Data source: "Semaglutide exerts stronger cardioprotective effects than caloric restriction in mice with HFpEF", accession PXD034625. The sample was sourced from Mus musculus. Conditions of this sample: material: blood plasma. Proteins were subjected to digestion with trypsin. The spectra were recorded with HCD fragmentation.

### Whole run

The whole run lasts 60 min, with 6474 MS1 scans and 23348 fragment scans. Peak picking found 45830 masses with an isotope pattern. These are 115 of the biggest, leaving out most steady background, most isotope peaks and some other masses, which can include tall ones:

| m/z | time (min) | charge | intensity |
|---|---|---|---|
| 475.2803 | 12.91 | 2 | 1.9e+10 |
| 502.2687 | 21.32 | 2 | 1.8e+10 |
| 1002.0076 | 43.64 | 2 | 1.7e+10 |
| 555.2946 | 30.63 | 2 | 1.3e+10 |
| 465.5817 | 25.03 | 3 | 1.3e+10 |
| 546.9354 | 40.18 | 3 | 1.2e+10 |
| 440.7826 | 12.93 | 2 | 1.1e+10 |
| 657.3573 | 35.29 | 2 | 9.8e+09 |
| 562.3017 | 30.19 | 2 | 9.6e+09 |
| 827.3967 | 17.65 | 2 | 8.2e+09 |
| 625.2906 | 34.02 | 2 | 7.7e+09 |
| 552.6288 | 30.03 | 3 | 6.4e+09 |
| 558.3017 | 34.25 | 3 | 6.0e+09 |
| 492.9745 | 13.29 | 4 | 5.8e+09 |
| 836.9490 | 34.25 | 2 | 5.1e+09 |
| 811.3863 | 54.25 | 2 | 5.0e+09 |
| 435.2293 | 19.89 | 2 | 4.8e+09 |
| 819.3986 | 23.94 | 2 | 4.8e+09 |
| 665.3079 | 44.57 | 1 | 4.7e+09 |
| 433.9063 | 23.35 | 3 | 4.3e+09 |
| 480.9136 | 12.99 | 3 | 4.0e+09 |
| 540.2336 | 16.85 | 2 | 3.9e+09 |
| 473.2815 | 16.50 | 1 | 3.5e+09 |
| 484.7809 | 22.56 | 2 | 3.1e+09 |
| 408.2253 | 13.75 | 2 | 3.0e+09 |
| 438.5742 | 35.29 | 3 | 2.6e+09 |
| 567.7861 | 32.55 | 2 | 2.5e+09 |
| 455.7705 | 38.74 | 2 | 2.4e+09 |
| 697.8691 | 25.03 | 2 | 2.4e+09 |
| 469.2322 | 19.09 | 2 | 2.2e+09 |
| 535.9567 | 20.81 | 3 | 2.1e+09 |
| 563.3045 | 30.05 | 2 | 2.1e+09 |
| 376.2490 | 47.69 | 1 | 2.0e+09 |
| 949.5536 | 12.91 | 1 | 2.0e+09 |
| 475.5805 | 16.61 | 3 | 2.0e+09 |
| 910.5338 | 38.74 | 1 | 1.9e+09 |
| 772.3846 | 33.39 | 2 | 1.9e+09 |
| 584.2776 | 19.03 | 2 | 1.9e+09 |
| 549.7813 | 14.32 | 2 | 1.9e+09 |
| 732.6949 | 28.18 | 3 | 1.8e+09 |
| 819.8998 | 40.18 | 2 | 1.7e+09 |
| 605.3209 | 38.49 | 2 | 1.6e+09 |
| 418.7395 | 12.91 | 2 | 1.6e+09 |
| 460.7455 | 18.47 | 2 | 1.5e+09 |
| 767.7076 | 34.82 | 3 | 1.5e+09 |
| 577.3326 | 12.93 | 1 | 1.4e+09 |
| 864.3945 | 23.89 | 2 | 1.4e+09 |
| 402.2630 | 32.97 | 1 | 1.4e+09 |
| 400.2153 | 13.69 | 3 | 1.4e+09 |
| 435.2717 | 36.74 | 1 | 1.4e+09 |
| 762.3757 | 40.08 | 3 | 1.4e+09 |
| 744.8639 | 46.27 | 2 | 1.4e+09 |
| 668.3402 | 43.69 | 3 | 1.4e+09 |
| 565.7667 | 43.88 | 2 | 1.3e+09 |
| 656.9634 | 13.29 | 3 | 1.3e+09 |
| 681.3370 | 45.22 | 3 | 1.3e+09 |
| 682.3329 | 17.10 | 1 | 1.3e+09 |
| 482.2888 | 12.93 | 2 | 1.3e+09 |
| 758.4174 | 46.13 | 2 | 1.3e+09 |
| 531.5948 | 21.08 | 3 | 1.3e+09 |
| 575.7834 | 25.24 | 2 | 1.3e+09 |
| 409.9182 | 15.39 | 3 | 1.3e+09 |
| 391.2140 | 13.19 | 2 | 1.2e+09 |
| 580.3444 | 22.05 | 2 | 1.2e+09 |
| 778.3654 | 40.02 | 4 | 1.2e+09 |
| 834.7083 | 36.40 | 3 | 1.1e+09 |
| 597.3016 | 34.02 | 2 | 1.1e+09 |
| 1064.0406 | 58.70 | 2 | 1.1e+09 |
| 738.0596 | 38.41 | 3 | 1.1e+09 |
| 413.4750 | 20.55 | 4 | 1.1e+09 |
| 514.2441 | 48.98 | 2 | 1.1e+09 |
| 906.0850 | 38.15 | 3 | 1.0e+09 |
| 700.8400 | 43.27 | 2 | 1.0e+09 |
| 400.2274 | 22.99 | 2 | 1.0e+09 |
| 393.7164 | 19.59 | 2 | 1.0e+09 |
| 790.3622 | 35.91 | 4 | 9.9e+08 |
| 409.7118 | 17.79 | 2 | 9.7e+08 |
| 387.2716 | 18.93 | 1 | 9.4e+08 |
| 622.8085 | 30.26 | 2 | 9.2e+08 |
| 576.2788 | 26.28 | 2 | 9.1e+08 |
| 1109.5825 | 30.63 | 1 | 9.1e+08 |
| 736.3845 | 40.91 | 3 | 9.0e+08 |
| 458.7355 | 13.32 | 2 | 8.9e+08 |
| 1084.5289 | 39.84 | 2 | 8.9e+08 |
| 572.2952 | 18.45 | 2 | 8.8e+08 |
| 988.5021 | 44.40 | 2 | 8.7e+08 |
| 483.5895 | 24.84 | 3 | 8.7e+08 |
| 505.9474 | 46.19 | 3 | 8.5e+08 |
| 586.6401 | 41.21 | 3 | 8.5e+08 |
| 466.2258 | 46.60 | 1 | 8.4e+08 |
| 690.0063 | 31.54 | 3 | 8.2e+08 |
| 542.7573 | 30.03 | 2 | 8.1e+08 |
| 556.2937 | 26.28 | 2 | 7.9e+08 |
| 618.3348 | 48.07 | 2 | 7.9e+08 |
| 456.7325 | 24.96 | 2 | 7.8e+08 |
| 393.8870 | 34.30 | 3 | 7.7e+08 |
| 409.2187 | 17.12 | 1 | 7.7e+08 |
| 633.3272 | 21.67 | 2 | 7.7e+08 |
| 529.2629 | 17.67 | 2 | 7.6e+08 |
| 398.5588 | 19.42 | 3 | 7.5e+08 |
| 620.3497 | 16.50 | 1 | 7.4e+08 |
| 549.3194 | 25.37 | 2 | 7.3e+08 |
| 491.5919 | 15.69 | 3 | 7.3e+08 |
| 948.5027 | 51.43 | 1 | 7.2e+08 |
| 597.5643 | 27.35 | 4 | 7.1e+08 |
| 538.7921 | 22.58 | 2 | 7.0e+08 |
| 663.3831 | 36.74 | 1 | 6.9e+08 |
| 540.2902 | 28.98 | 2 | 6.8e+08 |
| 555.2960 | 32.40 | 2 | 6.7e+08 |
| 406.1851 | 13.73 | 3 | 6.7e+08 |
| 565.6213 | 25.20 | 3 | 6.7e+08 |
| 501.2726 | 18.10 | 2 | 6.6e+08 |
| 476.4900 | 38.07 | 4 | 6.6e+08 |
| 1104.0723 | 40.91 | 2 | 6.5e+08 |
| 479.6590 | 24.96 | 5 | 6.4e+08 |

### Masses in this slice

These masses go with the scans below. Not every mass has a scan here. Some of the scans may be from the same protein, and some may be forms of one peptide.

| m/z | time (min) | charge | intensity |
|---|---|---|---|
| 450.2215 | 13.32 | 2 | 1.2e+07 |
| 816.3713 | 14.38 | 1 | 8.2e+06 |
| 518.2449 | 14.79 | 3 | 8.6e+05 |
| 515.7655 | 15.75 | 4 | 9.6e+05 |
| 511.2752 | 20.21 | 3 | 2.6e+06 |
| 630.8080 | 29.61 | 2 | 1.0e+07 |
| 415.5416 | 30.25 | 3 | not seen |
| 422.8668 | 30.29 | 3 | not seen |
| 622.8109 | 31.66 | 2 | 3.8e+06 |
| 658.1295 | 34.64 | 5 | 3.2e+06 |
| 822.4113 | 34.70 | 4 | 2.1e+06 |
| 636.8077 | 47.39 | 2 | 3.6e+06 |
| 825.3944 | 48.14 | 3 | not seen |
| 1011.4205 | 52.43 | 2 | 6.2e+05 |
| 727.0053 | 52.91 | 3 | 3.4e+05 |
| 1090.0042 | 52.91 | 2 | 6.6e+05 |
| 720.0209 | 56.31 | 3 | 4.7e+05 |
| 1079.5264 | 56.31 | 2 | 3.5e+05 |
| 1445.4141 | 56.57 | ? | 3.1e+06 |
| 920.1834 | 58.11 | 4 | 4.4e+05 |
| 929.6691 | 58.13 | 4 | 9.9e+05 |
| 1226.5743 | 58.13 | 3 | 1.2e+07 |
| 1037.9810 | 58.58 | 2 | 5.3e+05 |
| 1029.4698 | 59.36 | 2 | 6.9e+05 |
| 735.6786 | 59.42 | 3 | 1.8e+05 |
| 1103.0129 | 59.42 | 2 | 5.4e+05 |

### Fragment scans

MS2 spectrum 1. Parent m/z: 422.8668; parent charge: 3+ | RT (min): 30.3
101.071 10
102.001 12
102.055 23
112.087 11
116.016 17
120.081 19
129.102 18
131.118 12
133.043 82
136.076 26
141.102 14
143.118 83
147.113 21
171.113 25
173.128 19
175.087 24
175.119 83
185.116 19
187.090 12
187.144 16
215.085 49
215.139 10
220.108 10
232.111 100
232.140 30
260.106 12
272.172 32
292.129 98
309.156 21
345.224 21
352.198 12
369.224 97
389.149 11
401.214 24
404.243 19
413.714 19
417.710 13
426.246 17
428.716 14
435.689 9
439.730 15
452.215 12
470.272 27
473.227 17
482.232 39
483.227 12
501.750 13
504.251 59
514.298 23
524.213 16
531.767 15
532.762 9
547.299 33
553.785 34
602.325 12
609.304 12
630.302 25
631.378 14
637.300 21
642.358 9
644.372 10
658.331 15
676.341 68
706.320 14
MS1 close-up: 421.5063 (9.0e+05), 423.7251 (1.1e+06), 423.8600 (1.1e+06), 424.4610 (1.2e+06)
ID: unassigned

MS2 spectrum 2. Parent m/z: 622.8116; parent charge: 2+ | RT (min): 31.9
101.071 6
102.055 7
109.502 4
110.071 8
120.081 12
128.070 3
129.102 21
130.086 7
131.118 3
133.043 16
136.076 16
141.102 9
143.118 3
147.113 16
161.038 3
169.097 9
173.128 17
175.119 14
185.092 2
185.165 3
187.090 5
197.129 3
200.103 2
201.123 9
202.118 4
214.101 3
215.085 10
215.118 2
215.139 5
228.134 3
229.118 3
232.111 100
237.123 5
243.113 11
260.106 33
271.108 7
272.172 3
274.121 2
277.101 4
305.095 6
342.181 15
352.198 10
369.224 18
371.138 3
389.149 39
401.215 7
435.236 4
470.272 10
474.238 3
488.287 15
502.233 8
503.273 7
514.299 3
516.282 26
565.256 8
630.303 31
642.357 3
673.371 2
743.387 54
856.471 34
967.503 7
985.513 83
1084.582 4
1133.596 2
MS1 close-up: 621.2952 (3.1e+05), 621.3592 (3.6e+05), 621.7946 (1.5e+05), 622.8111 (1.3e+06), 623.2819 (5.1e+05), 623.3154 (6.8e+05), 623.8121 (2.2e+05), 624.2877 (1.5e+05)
ID: C(+57.02)VEILC(+57.02)TPPR (almost certain)
From: Complement factor H (Cfh, P06909)
Marked peaks:
102.055  E immonium
133.043  a1
175.119  y1
201.123  internal VE-CO
229.118  internal VE
232.111  a2
260.106  b2
272.172  y2
274.121  internal LC(+57.02)
352.198  y3-NH3
369.224  y3
371.138  b3-H2O
389.149  b3
470.272  y4
474.238  a4
502.233  b4
630.303  y5
743.387  y6
856.471  y7
967.503  y8-H2O
985.513  y8
1084.582  y9

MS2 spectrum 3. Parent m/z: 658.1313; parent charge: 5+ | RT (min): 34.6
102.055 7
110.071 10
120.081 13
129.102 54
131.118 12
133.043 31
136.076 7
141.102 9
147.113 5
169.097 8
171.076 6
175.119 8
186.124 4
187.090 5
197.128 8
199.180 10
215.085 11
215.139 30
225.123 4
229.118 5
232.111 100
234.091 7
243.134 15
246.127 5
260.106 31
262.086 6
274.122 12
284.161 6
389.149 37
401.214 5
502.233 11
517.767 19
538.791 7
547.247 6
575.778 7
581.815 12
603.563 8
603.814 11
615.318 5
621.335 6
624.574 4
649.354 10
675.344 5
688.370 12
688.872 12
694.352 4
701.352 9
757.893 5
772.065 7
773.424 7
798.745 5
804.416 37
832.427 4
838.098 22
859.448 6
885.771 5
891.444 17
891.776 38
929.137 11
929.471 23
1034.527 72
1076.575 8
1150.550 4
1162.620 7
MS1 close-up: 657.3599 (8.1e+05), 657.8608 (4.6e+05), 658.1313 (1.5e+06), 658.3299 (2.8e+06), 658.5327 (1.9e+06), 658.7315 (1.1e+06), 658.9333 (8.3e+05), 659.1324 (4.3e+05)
Against scan 2, this peptide measures about 2042.01 Da heavier. Recurring here: that scan's b2, b3, b4 and y1.
ID: C(+57.02)VEILC(+57.02)TPPRVEN(+0.98)GDGINVKPVYKENER (more likely than not) / C(+57.02)VEILC(+57.02)TPPRVENGDGINVKPVYKENER isolated at M+1 (less likely)
From: Complement factor H (Cfh, P06909)
Marked peaks, taking the likeliest candidate:
102.055  E immonium
133.043  a1
136.076  Y immonium
175.119  y1
197.128  internal PV
215.139  internal EI-CO
225.123  internal EI-H2O
229.118  internal VE
232.111  a2
234.091  internal C(+57.02)T-CO
243.134  internal EI
246.127  internal LC(+57.02)-CO
260.106  b2
262.086  internal C(+57.02)T
274.122  internal LC(+57.02)
389.149  b3
502.233  b4
517.767  y8^2
547.247  y4
581.815  y9^2
615.318  b5
675.344  y5
688.370  y11^2
688.872  y11^2 iso1
694.352  internal PPRVEN(+0.98)
772.065  y20^3
773.424  y13^2
804.416  y21^3
838.098  y22^3
859.448  y15^2
891.444  y23^3
891.776  y23^3 iso1
929.137  y24^3
929.471  y24^3 iso1
1034.527  y8
1162.620  y9

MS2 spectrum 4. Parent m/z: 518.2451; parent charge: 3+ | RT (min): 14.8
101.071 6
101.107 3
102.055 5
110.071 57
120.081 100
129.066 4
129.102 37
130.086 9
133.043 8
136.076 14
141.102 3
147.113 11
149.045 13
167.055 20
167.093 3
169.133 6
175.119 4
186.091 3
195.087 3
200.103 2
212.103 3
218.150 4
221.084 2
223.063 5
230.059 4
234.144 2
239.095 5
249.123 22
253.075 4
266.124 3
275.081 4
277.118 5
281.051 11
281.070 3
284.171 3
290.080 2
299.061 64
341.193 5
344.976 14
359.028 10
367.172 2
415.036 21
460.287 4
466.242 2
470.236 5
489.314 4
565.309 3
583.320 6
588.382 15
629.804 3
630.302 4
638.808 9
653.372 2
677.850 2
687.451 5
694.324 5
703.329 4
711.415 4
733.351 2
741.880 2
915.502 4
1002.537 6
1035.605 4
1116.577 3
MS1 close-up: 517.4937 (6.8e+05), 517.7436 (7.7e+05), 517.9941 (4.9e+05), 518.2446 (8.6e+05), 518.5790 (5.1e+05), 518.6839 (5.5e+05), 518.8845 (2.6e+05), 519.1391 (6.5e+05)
ID: FEC(+57.02)NSGFKIEGHK (almost certain)
From: Complement factor H (Cfh, P06909)
Marked peaks:
101.107  K immonium
102.055  E immonium
110.071  H immonium
120.081  F immonium
129.102  y1-H2O
130.086  y1-NH3
133.043  C(cam) immonium
147.113  y1
167.093  internal GH-CO
195.087  internal GH
249.123  a2
275.081  internal C(+57.02)N
277.118  b2
284.171  y2
290.080  internal EC(+57.02)
341.193  y3
470.236  y4
565.309  y5-H2O
583.320  y5
629.804  y11-H2O^2
638.808  y11^2
694.324  y12-H2O^2
703.329  y12^2
711.415  y6
915.502  y8
1002.537  y9
1116.577  y10

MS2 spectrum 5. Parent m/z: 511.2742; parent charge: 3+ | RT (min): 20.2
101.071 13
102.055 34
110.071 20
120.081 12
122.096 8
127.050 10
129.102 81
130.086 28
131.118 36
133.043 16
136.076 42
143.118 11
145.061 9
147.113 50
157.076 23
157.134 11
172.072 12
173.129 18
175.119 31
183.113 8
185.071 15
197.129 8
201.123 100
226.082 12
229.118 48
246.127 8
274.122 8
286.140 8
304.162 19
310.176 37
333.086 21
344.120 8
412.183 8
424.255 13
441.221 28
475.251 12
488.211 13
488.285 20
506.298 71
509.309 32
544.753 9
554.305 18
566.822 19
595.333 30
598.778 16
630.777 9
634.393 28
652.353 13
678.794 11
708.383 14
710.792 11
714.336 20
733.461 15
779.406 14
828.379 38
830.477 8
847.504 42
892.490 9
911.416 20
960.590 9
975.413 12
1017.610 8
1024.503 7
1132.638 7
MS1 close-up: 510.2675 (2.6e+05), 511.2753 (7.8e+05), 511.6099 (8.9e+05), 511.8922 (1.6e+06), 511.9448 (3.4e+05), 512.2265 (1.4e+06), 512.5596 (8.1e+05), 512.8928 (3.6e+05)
ID: VENGDGINVKPVYK (about even) / VENGDGLNVKPVYK (about even)
From: Complement factor H (Cfh, P06909)
Marked peaks, taking the likeliest candidate:
102.055  E immonium
129.102  y1-H2O
130.086  y1-NH3
136.076  Y immonium
147.113  y1
172.072  internal NG
197.129  internal PV
201.123  a2
229.118  b2
286.140  internal DGI
310.176  y2
344.120  internal NGDG
424.255  y7^2
488.285  y4-H2O
506.298  y4
509.309  y9^2
566.822  y10^2
595.333  y11^2
634.393  y5
652.353  y12^2
733.461  y6
830.477  y7-NH3
847.504  y7
960.590  y8
1017.610  y9
1132.638  y10
Likely co-fragmented peptide: LC(+57.02)GDLM(+15.99)NC(+57.02)LHER (3+, m/z 511.89): y1 175.119, b2 274.122, y2 304.162, y3 441.221, y4 554.305, y5 714.336, y6 828.379, y7 975.413

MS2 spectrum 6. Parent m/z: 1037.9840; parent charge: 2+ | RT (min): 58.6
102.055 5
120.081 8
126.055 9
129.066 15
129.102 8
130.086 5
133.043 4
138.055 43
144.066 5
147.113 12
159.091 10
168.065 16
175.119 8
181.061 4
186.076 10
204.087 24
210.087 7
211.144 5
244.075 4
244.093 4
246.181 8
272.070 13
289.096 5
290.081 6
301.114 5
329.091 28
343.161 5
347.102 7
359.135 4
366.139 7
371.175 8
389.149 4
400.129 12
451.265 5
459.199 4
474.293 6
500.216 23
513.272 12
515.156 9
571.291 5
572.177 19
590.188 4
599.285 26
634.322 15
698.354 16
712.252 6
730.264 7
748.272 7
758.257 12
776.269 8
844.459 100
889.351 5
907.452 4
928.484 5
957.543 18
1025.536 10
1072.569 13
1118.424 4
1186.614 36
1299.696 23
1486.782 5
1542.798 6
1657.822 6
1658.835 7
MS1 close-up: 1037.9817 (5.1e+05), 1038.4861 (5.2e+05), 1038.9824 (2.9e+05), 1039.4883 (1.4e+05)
ID: EC(+57.02)GADGWINDIPLC(+57.02)EVVK (almost certain)
From: Complement factor H (Cfh, P06909)
Marked peaks:
102.055  a1
129.066  internal GA
129.102  y1-H2O
130.086  y1-NH3
133.043  C(cam) immonium
147.113  y1
159.091  W immonium
211.144  internal IP
244.093  internal GAD
246.181  y2
272.070  b2-H2O
289.096  internal C(+57.02)GA
290.081  b2
301.114  internal GADG
329.091  b3-H2O
343.161  internal IND
347.102  b3
359.135  internal DGW
371.175  internal PLC(+57.02)
389.149  internal C(+57.02)EV
400.129  b4-H2O
474.293  y4
500.216  internal PLC(+57.02)E
515.156  b5-H2O
572.177  b6-H2O
590.188  b6
599.285  internal PLC(+57.02)EV
634.322  y5
698.354  internal PLC(+57.02)EVV
748.272  a7
758.257  b7-H2O
776.269  b7
844.459  y7
889.351  b8
957.543  y8
1072.569  y9
1118.424  b10
1186.614  y10
1299.696  y11
1542.798  y13
1657.822  y14
1658.835  y14 iso1

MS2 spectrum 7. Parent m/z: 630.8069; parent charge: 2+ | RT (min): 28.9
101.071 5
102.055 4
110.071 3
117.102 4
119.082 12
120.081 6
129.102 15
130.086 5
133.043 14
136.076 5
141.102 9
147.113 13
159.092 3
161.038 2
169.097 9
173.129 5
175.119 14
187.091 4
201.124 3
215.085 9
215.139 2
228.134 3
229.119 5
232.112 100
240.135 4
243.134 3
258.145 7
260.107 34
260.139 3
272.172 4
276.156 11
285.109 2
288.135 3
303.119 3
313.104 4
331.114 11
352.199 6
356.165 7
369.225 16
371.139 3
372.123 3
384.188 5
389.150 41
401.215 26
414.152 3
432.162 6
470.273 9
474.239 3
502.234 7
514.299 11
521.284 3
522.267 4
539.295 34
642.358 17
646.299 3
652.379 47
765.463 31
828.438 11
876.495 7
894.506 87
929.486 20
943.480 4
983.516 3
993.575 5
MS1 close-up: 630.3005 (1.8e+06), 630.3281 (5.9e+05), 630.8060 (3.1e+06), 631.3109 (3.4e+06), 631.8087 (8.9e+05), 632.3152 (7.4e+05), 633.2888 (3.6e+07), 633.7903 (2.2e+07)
ID: no peptide assigned

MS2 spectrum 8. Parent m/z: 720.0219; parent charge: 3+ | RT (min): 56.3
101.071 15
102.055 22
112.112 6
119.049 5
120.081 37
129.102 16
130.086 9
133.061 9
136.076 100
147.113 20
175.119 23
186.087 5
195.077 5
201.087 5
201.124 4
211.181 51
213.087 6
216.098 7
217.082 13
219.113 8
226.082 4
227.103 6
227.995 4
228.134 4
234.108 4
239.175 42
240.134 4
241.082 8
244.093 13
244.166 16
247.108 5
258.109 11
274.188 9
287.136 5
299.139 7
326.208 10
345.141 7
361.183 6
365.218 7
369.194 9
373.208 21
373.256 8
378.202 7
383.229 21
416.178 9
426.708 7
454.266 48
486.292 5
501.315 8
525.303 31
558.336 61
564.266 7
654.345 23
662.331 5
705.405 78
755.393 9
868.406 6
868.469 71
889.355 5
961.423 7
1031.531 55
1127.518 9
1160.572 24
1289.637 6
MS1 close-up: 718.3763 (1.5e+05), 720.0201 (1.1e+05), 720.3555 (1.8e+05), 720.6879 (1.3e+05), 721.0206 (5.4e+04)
ID: (+26.02)-IVSGAAETDQEYYFGQVVR (highly likely)
From: Complement factor H (Cfh, P06909)
Marked peaks:
101.071  Q immonium
102.055  E immonium
112.112  a1
120.081  F immonium
136.076  Y immonium
175.119  y1
186.087  internal GQ
201.087  internal AE
211.181  a2
216.098  internal SGA
217.082  internal TD
228.134  internal QV
239.175  b2
244.093  internal DQ
258.109  internal QE
274.188  y2
287.136  internal SGAA
326.208  b3
345.141  internal TDQ
365.218  b4-H2O
373.256  y3
383.229  b4
454.266  b5
501.315  y4
525.303  b6
558.336  y5
654.345  b7
705.405  y6
755.393  b8
868.469  y7
1031.531  y8
1127.518  b11
1160.572  y9

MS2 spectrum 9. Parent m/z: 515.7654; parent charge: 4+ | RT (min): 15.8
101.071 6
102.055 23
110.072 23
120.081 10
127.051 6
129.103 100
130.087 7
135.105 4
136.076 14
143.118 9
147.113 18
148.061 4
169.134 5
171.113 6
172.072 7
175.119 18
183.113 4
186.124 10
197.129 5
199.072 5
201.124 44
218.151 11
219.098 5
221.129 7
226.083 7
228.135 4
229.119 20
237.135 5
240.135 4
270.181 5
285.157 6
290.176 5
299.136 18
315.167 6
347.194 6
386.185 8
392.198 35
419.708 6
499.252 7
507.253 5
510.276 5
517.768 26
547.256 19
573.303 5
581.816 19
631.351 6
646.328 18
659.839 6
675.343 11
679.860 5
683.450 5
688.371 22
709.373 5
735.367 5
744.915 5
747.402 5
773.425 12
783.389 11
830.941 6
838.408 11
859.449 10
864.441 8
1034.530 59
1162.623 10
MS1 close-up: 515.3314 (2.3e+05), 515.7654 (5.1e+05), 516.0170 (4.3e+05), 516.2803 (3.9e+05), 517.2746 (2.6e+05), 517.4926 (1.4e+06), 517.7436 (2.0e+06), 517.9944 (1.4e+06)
ID: VENGDGINVKPVYKENER (about even) / VENGDGLNVKPVYKENER (about even)
From: Complement factor H (Cfh, P06909)
Marked peaks, taking the likeliest candidate:
102.055  E immonium
136.076  Y immonium
143.118  internal GI-CO
169.134  internal PV-CO
171.113  internal GI
172.072  internal NG
175.119  y1
197.129  internal PV
201.124  a2
228.135  internal IN
229.119  b2
285.157  internal GIN
315.167  a3
419.708  y6^2
517.768  y8^2
573.303  y15^3
581.816  y9^2
631.351  y10^2
675.343  y5
679.860  y11-NH3^2
688.371  y11^2
744.915  y12^2
773.425  y13^2
830.941  y14^2
838.408  y6
859.449  y15^2
1034.530  y8
1162.623  y9

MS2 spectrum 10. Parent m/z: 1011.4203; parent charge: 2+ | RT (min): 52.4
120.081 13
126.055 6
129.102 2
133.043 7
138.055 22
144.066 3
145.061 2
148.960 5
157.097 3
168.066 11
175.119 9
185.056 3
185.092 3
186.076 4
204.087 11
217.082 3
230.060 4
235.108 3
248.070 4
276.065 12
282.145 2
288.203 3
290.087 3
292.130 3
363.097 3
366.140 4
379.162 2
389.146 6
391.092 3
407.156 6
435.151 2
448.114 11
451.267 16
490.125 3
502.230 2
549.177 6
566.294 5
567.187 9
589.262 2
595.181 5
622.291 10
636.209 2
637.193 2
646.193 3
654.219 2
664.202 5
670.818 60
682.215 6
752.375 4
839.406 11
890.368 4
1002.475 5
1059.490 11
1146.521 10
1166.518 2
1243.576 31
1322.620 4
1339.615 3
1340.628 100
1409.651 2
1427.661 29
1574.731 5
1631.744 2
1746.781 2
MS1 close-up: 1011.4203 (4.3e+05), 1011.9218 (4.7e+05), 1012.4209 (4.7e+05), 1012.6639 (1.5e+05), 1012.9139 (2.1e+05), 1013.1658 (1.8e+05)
ID: C(+57.02)DN(+0.98)GFSPPSGYSWDYLR (almost certain)
From: Complement factor H (Cfh, P06909)
Marked peaks:
120.081  F immonium
133.043  a1
145.061  internal SG
157.097  internal SP-CO
175.119  y1
185.092  internal SP
235.108  internal FS
248.070  a2
276.065  b2
282.145  internal SPP
288.203  y2
292.130  internal GFS
363.097  a3
389.146  internal SWD
391.092  b3
407.156  internal N(+0.98)GFS
435.151  internal DN(+0.98)GF
448.114  b4
451.267  y3
502.230  internal PPSGY
566.294  y4
567.187  a5
589.262  internal PPSGYS
595.181  b5
622.291  y10^2
654.219  a6
664.202  b6-H2O
670.818  y11^2
682.215  b6
752.375  y5
839.406  y6
1002.475  y7
1059.490  y8
1146.521  y9
1243.576  y10
1322.620  y11-H2O
1340.628  y11
1409.651  y12-H2O
1427.661  y12
1574.731  y13
1631.744  y14
1746.781  y15

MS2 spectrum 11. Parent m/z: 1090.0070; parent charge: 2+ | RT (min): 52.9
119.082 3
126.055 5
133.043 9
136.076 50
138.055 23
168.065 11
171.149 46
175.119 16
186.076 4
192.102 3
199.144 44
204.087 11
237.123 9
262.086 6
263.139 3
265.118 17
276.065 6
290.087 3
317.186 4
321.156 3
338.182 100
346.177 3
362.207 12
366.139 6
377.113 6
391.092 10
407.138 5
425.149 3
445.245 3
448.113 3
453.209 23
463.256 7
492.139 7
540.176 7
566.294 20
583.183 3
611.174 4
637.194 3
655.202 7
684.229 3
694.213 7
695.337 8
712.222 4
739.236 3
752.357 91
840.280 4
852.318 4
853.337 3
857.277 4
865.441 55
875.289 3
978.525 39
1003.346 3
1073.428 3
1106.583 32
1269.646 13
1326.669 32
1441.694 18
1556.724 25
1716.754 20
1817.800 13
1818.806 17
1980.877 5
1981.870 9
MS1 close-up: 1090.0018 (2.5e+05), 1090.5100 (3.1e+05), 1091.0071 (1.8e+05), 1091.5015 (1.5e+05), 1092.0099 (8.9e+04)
ID: VVYTC(+57.02)DDGYQLLGEIDYR (almost certain)
From: Complement factor H (Cfh, P06909)
Marked peaks:
133.043  C(cam) immonium
136.076  Y immonium
171.149  a2
175.119  y1
199.144  b2
237.123  internal YT-CO
262.086  internal TC(+57.02)
263.139  internal VY
265.118  internal YT
276.065  internal C(+57.02)D
321.156  y2-NH3
338.182  y2
362.207  b3
377.113  internal TC(+57.02)D
391.092  internal C(+57.02)DD
407.138  internal YTC(+57.02)-H2O
425.149  internal YTC(+57.02)
445.245  b4-H2O
448.113  internal C(+57.02)DDG
453.209  y3
463.256  b4
492.139  internal TC(+57.02)DD
540.176  internal YTC(+57.02)D
566.294  y4
695.337  y5
752.357  y6
853.337  b7
865.441  y7
978.525  y8
1073.428  b9
1106.583  y9
1269.646  y10
1326.669  y11
1441.694  y12
1556.724  y13
1716.754  y14
1817.800  y15
1818.806  y15 iso1
1980.877  y16
1981.870  y16 iso1

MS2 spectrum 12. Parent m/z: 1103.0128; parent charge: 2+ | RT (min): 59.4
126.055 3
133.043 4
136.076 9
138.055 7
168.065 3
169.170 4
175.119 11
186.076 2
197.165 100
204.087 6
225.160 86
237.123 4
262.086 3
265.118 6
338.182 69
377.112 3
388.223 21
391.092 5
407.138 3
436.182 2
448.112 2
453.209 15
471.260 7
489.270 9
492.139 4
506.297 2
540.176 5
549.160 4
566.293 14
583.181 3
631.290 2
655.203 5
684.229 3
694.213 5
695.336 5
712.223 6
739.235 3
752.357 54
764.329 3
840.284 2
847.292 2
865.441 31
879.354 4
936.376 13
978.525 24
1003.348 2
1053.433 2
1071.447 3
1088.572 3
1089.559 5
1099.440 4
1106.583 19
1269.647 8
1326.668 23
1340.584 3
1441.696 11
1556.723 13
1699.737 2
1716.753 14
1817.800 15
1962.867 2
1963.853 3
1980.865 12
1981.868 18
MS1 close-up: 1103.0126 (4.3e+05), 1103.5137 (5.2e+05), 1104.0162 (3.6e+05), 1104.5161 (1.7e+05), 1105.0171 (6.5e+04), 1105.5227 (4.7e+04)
Compared with scan 11, this peptide measures about 26.01 Da heavier. The peaks in common include scan 11's y9, y10, y11, y12, y13, y14, y15 and y16. Shifted by that mass: scan 11's b2 to 225.160, b3 to 388.223, b4 to 489.270, b7 to 879.354, b9 to 1099.440.
ID: (+26.02)-VVYTC(+57.02)DDGYQLLGEIDYR (highly likely)
From: Complement factor H (Cfh, P06909)
Marked peaks:
133.043  C(cam) immonium
136.076  Y immonium
175.119  y1
197.165  a2
225.160  b2
237.123  internal YT-CO
262.086  internal TC(+57.02)
265.118  internal YT
338.182  y2
377.112  internal TC(+57.02)D
388.223  b3
391.092  internal C(+57.02)DD
436.182  y3-NH3
448.112  internal C(+57.02)DDG
453.209  y3
471.260  b4-H2O
489.270  b4
492.139  internal TC(+57.02)DD
540.176  internal YTC(+57.02)D
566.293  y4
631.290  b5-H2O
695.336  y5
752.357  y6
764.329  b6
865.441  y7
879.354  b7
936.376  b8
978.525  y8
1071.447  a9
1088.572  y9-H2O
1089.559  y9-NH3
1099.440  b9
1106.583  y9
1269.647  y10
1326.668  y11
1340.584  b11
1441.696  y12
1556.723  y13
1699.737  y14-NH3
1716.753  y14
1817.800  y15
1962.867  y16-H2O
1963.853  y16-NH3
1980.865  y16
1981.868  y16 iso1

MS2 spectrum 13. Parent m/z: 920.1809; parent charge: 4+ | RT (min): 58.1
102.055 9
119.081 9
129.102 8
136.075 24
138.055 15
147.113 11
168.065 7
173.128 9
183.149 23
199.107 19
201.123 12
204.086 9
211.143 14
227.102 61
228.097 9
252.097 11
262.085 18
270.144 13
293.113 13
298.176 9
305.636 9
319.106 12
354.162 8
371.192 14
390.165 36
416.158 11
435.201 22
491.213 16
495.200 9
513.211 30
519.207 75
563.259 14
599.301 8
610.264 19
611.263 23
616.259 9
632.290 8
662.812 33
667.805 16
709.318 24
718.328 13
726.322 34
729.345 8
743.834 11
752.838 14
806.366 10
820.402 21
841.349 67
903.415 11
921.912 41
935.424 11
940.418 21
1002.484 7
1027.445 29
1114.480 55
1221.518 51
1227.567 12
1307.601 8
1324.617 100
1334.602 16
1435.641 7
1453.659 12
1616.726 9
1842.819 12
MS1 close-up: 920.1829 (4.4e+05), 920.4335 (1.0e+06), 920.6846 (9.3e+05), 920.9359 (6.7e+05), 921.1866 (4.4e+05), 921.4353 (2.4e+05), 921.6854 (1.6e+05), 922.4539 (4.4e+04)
ID: TC(+57.02)GPPPPIDNGDITSLSLPEYEPLSSVDYQC(+57.02)QK (almost certain)
From: a variant or close relative of Complement factor H (Cfh, P06909)
Marked peaks:
102.055  E immonium
129.102  y1-H2O
136.075  Y immonium
147.113  y1
173.128  internal SL-CO
183.149  internal PI-CO
199.107  internal PE-CO
201.123  internal SL
211.143  internal PI
227.102  internal PE
262.085  b2
293.113  internal EY
298.176  internal SLP
319.106  b3
390.165  internal PEY
416.158  b4
435.201  y3
495.200  b5-H2O
513.211  b5
519.207  internal PEYE
563.259  y4
599.301  internal PLSSVD
610.264  b6
616.259  internal PEYEP
662.812  y11^2
718.328  y12-H2O^2
726.322  y5
729.345  internal PEYEPL
820.402  b8
841.349  y6
921.912  y15^2
935.424  b9
940.418  y7
1027.445  y8
1114.480  y9
1221.518  b12
1227.567  y10
1307.601  y11-NH3
1324.617  y11
1334.602  b13
1435.641  b14
1453.659  y12
1616.726  y13
1842.819  y15

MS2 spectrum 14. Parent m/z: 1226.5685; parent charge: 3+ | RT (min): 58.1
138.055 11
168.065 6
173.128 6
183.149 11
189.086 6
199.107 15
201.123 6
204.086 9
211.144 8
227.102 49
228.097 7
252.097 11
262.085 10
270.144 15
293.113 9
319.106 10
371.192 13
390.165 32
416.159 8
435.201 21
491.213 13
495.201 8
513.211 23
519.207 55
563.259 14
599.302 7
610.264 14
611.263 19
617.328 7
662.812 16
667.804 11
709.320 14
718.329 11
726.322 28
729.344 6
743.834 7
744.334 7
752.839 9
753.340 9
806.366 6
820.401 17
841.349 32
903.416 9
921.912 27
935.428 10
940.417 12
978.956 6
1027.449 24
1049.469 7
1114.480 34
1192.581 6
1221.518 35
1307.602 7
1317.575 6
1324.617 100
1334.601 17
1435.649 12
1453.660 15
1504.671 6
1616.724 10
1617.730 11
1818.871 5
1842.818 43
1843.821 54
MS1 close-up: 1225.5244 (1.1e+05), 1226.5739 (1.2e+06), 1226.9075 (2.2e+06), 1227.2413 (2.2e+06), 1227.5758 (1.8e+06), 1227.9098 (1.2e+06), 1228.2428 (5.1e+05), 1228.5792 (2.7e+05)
Same neutral mass as scan 13, in a different charge state and at about the same time. Shared peaks include scan 13's y8, y9, y11, y11^2, y12, y13, y15 and y15^2.
ID: TC(+57.02)GPPPPIDNGDITSLSLPEYEPLSSVDYQC(+57.02)QK (almost certain)
From: a variant or close relative of Complement factor H (Cfh, P06909)
Marked peaks:
173.128  internal SL-CO
183.149  internal PI-CO
189.086  internal TS
199.107  internal PE-CO
201.123  internal SL
211.144  internal PI
227.102  internal PE
262.085  b2
293.113  internal EY
319.106  b3
390.165  internal PEY
416.159  b4
435.201  y3
495.201  b5-H2O
513.211  b5
519.207  internal PEYE
563.259  y4
599.302  internal PLSSVD
610.264  b6
617.328  internal PPPPID
662.812  y11^2
718.329  y12-H2O^2
726.322  y5
729.344  internal PEYEPL
820.401  b8
841.349  y6
921.912  y15^2
935.428  b9
940.417  y7
1027.449  y8
1049.469  b10
1114.480  y9
1221.518  b12
1307.602  y11-NH3
1317.575  b13-NH3
1324.617  y11
1334.601  b13
1435.649  b14
1453.660  y12
1504.671  b15-H2O
1616.724  y13
1617.730  y13 iso1
1842.818  y15
1843.821  y15 iso1

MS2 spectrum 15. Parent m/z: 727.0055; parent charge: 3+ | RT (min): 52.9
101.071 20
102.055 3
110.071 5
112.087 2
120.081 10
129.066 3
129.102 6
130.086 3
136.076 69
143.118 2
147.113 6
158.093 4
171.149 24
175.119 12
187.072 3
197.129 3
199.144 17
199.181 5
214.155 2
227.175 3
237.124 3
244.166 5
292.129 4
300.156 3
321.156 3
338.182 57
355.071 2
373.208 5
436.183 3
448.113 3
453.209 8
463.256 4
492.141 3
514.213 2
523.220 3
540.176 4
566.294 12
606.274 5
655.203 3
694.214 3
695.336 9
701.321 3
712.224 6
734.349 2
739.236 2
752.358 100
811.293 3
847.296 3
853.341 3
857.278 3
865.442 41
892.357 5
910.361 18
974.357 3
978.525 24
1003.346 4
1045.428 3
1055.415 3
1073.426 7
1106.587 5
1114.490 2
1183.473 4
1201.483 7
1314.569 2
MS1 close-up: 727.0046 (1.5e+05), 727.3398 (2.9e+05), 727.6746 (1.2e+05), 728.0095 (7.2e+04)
The same neutral mass as scan 11, at another charge and at about the same time. Shared peaks include scan 11's y2, y3, y4, y5, y6, y7, y8 and y9.
ID: VVYTC(+57.02)DDGYQLLGEIDYR (almost certain)
From: Complement factor H (Cfh, P06909)
Marked peaks:
101.071  Q immonium
102.055  E immonium
112.087  R-NH3 immonium
136.076  Y immonium
158.093  y1-NH3
171.149  a2
175.119  y1
187.072  internal GE
199.144  b2
199.181  internal LL-CO
227.175  internal LL
292.129  internal YQ
300.156  internal LGE
321.156  y2-NH3
338.182  y2
436.183  y3-NH3
448.113  internal C(+57.02)DDG
453.209  y3
463.256  b4
492.141  internal TC(+57.02)DD
540.176  internal YTC(+57.02)D
566.294  y4
695.336  y5
734.349  y6-H2O
752.358  y6
853.341  b7
865.442  y7
892.357  b8-H2O
910.361  b8
978.525  y8
1045.428  a9
1055.415  b9-H2O
1073.426  b9
1106.587  y9
1183.473  b10-H2O
1201.483  b10
1314.569  b11

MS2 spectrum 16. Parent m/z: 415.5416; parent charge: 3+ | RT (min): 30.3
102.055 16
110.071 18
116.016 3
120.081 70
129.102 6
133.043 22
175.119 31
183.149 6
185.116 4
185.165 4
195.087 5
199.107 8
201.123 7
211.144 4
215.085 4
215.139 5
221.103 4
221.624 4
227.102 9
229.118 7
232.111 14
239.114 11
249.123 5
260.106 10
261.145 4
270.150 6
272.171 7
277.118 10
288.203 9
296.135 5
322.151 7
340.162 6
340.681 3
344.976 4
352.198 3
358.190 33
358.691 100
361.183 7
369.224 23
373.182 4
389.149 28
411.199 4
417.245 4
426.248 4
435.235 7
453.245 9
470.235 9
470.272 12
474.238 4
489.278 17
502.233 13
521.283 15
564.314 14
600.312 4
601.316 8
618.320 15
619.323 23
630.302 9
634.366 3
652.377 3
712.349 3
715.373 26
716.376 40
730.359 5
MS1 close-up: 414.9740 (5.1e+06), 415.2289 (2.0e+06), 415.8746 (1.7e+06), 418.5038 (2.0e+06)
Same neutral mass as scan 2, at another charge, but 2 min earlier. Shared peaks include that scan's b2, b3, b4, y1, y2, y3, y4 and y5.
ID: C(+57.02)VEILC(+57.02)TPPR (almost certain)
From: Complement factor H (Cfh, P06909)
Marked peaks:
102.055  E immonium
133.043  a1
175.119  y1
185.116  y3^2
232.111  a2
260.106  b2
272.171  y2
352.198  y3-NH3
369.224  y3
389.149  b3
453.245  y4-NH3
470.272  y4
474.238  a4
502.233  b4
630.302  y5
Likely co-fragmented peptide: HTTIFEVLPEKADR (4+, m/z 414.72): b2 239.114, b3 340.162, y3 361.183, y4 489.278, b5 600.312, y5 618.320, y6 715.373

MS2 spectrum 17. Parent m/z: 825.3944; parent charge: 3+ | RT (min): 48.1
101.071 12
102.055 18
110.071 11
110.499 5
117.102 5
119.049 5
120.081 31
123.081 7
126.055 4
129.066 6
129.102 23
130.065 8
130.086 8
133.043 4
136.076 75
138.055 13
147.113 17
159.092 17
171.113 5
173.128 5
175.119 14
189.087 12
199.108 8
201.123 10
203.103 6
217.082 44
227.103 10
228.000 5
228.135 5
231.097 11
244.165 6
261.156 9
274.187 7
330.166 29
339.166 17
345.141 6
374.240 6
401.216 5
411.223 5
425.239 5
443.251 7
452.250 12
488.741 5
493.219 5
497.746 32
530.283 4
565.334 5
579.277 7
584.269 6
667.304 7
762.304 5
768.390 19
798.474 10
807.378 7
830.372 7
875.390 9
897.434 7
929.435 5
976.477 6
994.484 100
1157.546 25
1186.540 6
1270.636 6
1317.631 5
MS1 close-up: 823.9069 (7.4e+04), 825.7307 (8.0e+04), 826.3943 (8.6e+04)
ID: SEILSGSWSEQLYPEGTQATYK (almost certain)
From: Complement factor H (Cfh, P06909)
Marked peaks:
101.071  Q immonium
102.055  E immonium
129.102  y1-H2O
130.086  y1-NH3
136.076  Y immonium
147.113  y1
159.092  W immonium
173.128  internal LS-CO
189.087  a2
199.108  internal PE-CO
201.123  internal LS
217.082  b2
227.103  internal PE
330.166  b3
345.141  internal SEQ
411.223  y3
425.239  b4-H2O
443.251  b4
488.741  y9-H2O^2
497.746  y9^2
530.283  b5
579.277  y10^2
584.269  internal PEGTQA
768.390  y7
897.434  y8
929.435  b9-H2O
976.477  y9-H2O
994.484  y9
1157.546  y10
1186.540  b11-H2O
1270.636  y11
1317.631  b12

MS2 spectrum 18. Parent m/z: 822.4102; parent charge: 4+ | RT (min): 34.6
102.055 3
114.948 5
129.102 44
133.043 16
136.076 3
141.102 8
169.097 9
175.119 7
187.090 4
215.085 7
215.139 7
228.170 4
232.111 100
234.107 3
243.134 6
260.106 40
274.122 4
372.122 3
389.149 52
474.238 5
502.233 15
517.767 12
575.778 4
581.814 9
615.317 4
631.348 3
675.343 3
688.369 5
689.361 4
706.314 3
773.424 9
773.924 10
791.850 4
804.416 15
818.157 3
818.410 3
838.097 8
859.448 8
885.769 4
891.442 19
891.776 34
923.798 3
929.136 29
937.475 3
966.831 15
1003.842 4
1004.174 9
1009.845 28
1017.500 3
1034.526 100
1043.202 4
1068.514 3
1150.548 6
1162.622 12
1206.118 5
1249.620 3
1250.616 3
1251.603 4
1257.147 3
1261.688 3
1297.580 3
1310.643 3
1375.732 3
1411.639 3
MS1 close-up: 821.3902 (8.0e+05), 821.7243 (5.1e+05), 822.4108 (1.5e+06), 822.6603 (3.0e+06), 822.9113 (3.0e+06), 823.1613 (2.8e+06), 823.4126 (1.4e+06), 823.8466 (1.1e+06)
Compared with scan 2, the neutral mass is about 2042.00 Da heavier. The peaks in common include scan 2's b2, b3, b4 and y1.
ID: C(+57.02)VEILC(+57.02)TPPRVEN(+0.98)GDGINVKPVYKENER (highly likely)
From: Complement factor H (Cfh, P06909)
Marked peaks:
102.055  E immonium
133.043  a1
136.076  Y immonium
175.119  y1
215.139  internal EI-CO
228.170  internal VK
232.111  a2
243.134  internal EI
260.106  b2
274.122  internal LC(+57.02)
389.149  b3
474.238  a4
502.233  b4
517.767  y8^2
581.814  y9^2
615.317  b5
631.348  y10^2
675.343  y5
688.369  y11^2
773.424  y13^2
773.924  y13^2 iso1
804.416  y21^3
818.157  p-NH3^4
818.410  p-NH3^4 iso1
838.097  y22^3
859.448  y15^2
891.442  y23^3
891.776  y23^3 iso1
929.136  y24^3
937.475  y7
966.831  y25^3
1009.845  y26^3
1017.500  y8-NH3
1034.526  y8
1162.622  y9
1206.118  y21^2
1261.688  y10
1375.732  y11

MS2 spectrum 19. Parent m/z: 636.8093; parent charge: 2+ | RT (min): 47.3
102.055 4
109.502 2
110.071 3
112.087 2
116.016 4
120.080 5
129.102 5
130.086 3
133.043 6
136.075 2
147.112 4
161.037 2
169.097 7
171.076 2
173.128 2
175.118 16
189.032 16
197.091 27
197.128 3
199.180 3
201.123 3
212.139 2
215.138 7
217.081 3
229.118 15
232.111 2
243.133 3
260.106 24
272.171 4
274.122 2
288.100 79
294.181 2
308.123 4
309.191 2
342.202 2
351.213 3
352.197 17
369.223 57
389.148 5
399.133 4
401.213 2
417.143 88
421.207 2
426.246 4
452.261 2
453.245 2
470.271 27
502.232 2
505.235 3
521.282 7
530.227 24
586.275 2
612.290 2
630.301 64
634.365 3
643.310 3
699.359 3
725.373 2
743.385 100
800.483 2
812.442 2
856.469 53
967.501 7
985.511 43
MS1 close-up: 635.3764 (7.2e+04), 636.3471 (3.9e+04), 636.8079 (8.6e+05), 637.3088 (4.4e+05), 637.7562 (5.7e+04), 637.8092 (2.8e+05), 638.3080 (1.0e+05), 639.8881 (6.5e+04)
Relative to scan 2, this peptide measures about 28.00 Da heavier. Shared peaks include that scan's y1, y2, y3, y4, y5, y6, y7 and y8. Shifted by that mass: that scan's b2 to 288.100, b3 to 417.143, b4 to 530.227.
ID: (+27.99)-C(+57.02)VEILC(+57.02)TPPR (highly likely)
From: Complement factor H (Cfh, P06909)
Marked peaks:
102.055  E immonium
112.087  R-NH3 immonium
133.043  C(cam) immonium
161.037  a1
175.118  y1
189.032  b1
201.123  internal VE-CO
215.138  internal EI-CO
229.118  internal VE
243.133  internal EI
260.106  a2
272.171  y2
274.122  internal LC(+57.02)
288.100  b2
342.202  internal VEI
351.213  y3-H2O
352.197  y3-NH3
369.223  y3
389.148  a3
399.133  b3-H2O
417.143  b3
452.261  y4-H2O
453.245  y4-NH3
470.271  y4
502.232  a4
530.227  b4
612.290  y5-H2O
630.301  y5
643.310  b5
725.373  y6-H2O
743.385  y6
856.469  y7
967.501  y8-H2O
985.511  y8

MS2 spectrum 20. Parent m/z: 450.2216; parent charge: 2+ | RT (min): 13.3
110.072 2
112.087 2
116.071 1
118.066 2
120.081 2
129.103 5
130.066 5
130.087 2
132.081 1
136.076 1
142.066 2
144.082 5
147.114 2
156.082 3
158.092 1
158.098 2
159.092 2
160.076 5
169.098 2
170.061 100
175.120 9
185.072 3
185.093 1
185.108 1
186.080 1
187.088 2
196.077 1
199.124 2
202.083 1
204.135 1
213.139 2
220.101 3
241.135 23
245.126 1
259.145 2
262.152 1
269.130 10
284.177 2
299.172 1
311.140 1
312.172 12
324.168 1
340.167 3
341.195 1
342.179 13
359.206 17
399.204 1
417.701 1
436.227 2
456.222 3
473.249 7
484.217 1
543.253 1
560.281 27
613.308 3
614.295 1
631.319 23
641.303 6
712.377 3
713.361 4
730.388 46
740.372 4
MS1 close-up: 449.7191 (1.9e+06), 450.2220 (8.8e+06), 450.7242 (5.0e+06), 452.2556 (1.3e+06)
ID: no reliable match

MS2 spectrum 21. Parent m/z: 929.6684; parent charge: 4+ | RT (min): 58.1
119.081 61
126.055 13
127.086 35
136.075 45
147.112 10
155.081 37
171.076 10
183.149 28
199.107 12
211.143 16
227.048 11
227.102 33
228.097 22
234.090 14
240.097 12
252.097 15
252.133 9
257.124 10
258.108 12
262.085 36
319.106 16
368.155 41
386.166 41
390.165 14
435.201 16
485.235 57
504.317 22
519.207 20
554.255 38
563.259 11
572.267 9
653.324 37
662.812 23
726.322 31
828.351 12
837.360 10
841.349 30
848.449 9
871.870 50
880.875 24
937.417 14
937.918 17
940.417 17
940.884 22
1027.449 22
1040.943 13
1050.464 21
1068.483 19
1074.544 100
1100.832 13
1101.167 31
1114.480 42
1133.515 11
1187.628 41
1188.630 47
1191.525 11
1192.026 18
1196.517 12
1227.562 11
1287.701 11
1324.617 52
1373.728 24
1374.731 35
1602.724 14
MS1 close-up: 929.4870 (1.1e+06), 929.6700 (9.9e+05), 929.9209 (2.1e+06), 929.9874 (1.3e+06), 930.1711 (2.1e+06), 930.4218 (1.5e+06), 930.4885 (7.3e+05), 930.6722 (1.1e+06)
ID: TC(+57.02)GPPPPIDNGDITSLSLPEYEPLSSVDYQC(+57.02)QK + a potassium ion in place of a proton (+37.956 Da) (site open) (about even)
From: a variant or close relative of Complement factor H (Cfh, P06909), if the peptide is right
Marked peaks:
136.075  Y immonium
147.112  y1
234.090  a2
252.133  internal GPP
262.085  b2
319.106  b3
390.165  internal YEP
435.201  y3
563.259  y4
662.812  y11^2
726.322  y5
841.349  y6
940.417  y7
940.884  y15^2
1027.449  y8
1040.943  y17^2
1114.480  y9
1191.525  y20^2
1192.026  y20^2 iso1
1227.562  y10
1324.617  y11

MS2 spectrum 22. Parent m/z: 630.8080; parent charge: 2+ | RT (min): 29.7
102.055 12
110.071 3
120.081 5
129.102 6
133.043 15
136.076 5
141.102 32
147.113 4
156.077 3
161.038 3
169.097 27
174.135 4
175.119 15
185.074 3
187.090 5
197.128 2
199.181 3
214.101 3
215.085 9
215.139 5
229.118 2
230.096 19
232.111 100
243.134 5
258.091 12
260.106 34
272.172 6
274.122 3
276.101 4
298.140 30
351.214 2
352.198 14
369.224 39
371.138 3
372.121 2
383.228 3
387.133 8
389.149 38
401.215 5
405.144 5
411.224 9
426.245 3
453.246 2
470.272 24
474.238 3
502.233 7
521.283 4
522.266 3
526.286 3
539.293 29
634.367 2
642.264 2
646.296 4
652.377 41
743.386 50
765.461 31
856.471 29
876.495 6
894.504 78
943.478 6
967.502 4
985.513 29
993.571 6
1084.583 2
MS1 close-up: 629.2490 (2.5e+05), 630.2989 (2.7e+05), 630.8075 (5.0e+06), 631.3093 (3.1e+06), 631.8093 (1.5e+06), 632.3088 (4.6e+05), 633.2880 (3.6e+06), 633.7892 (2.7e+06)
ID: not identified

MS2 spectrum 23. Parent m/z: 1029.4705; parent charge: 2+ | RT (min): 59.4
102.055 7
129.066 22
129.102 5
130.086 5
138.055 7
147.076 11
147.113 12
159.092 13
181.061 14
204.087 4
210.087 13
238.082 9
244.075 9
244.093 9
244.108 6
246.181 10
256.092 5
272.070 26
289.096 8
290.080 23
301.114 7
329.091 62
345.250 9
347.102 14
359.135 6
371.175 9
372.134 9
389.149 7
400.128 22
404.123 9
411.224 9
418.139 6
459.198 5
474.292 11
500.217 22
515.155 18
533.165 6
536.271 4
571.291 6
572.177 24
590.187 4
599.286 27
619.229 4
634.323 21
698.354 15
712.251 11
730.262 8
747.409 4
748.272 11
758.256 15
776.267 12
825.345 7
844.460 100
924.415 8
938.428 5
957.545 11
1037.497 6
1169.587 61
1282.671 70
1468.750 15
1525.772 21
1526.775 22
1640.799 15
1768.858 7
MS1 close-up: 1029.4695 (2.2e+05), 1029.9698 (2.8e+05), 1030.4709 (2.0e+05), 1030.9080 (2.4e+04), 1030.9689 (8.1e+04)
Compared with scan 6, the neutral mass is about 17.03 Da lighter. The peaks in common include that scan's b6, b7, y1, y2, y4, y5, y7 and y8. Shifted by that mass: that scan's y10 to 1169.587, y11 to 1282.671, y13 to 1525.772, y14 to 1640.799.
ID: EC(+57.02)GADGWIN(-17.03)DIPLC(+57.02)EVVK (more likely than not)
From: Complement factor H (Cfh, P06909), if the peptide is right
Marked peaks:
102.055  a1
129.066  internal GA
129.102  y1-H2O
130.086  y1-NH3
147.113  y1
159.092  W immonium
244.093  internal GAD
244.108  internal GW
246.181  y2
272.070  b2-H2O
289.096  internal C(+57.02)GA
290.080  b2
301.114  internal GADG
329.091  b3-H2O
345.250  y3
347.102  b3
359.135  internal DGW
371.175  internal PLC(+57.02)
389.149  internal C(+57.02)EV
400.128  b4-H2O
404.123  internal C(+57.02)GAD
418.139  b4
474.292  y4
500.217  internal PLC(+57.02)E
515.155  b5-H2O
533.165  b5
572.177  b6-H2O
590.187  b6
599.286  internal PLC(+57.02)EV
634.323  y5
698.354  internal PLC(+57.02)EVV
747.409  y6
748.272  a7
758.256  b7-H2O
776.267  b7
844.460  y7
957.545  y8
1169.587  y10
1282.671  y11
1468.750  y12
1525.772  y13
1526.775  y13 iso1
1640.799  y14
1768.858  y16

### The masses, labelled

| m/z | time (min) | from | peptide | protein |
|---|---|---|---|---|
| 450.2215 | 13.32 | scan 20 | not assigned | - |
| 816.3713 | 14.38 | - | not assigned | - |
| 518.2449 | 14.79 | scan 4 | FEC(+57.02)NSGFKIEGHK | Cfh |
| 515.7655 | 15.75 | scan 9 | VENGDGINVKPVYKENER (I or L uncertain) | Cfh |
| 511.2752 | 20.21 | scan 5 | VENGDGINVKPVYK (I or L uncertain) | Cfh |
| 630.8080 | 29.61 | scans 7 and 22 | not assigned | - |
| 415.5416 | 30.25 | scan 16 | C(+57.02)VEILC(+57.02)TPPR | Cfh |
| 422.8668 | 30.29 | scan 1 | not assigned | - |
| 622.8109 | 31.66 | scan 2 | C(+57.02)VEILC(+57.02)TPPR | Cfh |
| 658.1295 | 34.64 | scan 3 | C(+57.02)VEILC(+57.02)TPPRVEN(+0.98)GDGINVKPVYKENER (uncertain) | Cfh |
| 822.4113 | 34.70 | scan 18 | C(+57.02)VEILC(+57.02)TPPRVEN(+0.98)GDGINVKPVYKENER | Cfh |
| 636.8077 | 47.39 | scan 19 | (+27.99)-C(+57.02)VEILC(+57.02)TPPR | Cfh |
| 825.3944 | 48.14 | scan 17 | SEILSGSWSEQLYPEGTQATYK | Cfh |
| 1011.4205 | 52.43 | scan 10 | C(+57.02)DN(+0.98)GFSPPSGYSWDYLR | Cfh |
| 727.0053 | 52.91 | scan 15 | VVYTC(+57.02)DDGYQLLGEIDYR | Cfh |
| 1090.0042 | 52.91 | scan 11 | VVYTC(+57.02)DDGYQLLGEIDYR | Cfh |
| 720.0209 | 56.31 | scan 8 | (+26.02)-IVSGAAETDQEYYFGQVVR | Cfh |
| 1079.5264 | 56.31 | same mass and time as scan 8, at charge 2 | (+26.02)-IVSGAAETDQEYYFGQVVR | Cfh |
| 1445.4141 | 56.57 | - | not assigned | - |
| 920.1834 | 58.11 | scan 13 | TC(+57.02)GPPPPIDNGDITSLSLPEYEPLSSVDYQC(+57.02)QK | a variant or close relative of Cfh |
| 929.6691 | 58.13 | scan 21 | TC(+57.02)GPPPPIDNGDITSLSLPEYEPLSSVDYQC(+57.02)QK plus a potassium ion in place of a proton (+37.956 Da), site not determined (only a guess) | a variant or close relative of Cfh, if the peptide is right |
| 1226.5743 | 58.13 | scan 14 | TC(+57.02)GPPPPIDNGDITSLSLPEYEPLSSVDYQC(+57.02)QK | a variant or close relative of Cfh |
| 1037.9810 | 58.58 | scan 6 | EC(+57.02)GADGWINDIPLC(+57.02)EVVK | Cfh |
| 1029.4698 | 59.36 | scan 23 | EC(+57.02)GADGWIN(-17.03)DIPLC(+57.02)EVVK (uncertain) | Cfh, if the peptide is right |
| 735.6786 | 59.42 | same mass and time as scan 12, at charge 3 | (+26.02)-VVYTC(+57.02)DDGYQLLGEIDYR | Cfh |
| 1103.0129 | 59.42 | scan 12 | (+26.02)-VVYTC(+57.02)DDGYQLLGEIDYR | Cfh |

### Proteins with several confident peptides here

- Scans 2, 3, 4, 5, 6, 8, 9, 10, 11, 12, 13, 14, 15, 16, 17, 18 and 19: 11 peptides of Complement factor H (Cfh, P06909) or of its close relatives. Scans 21 and 23 may belong here too.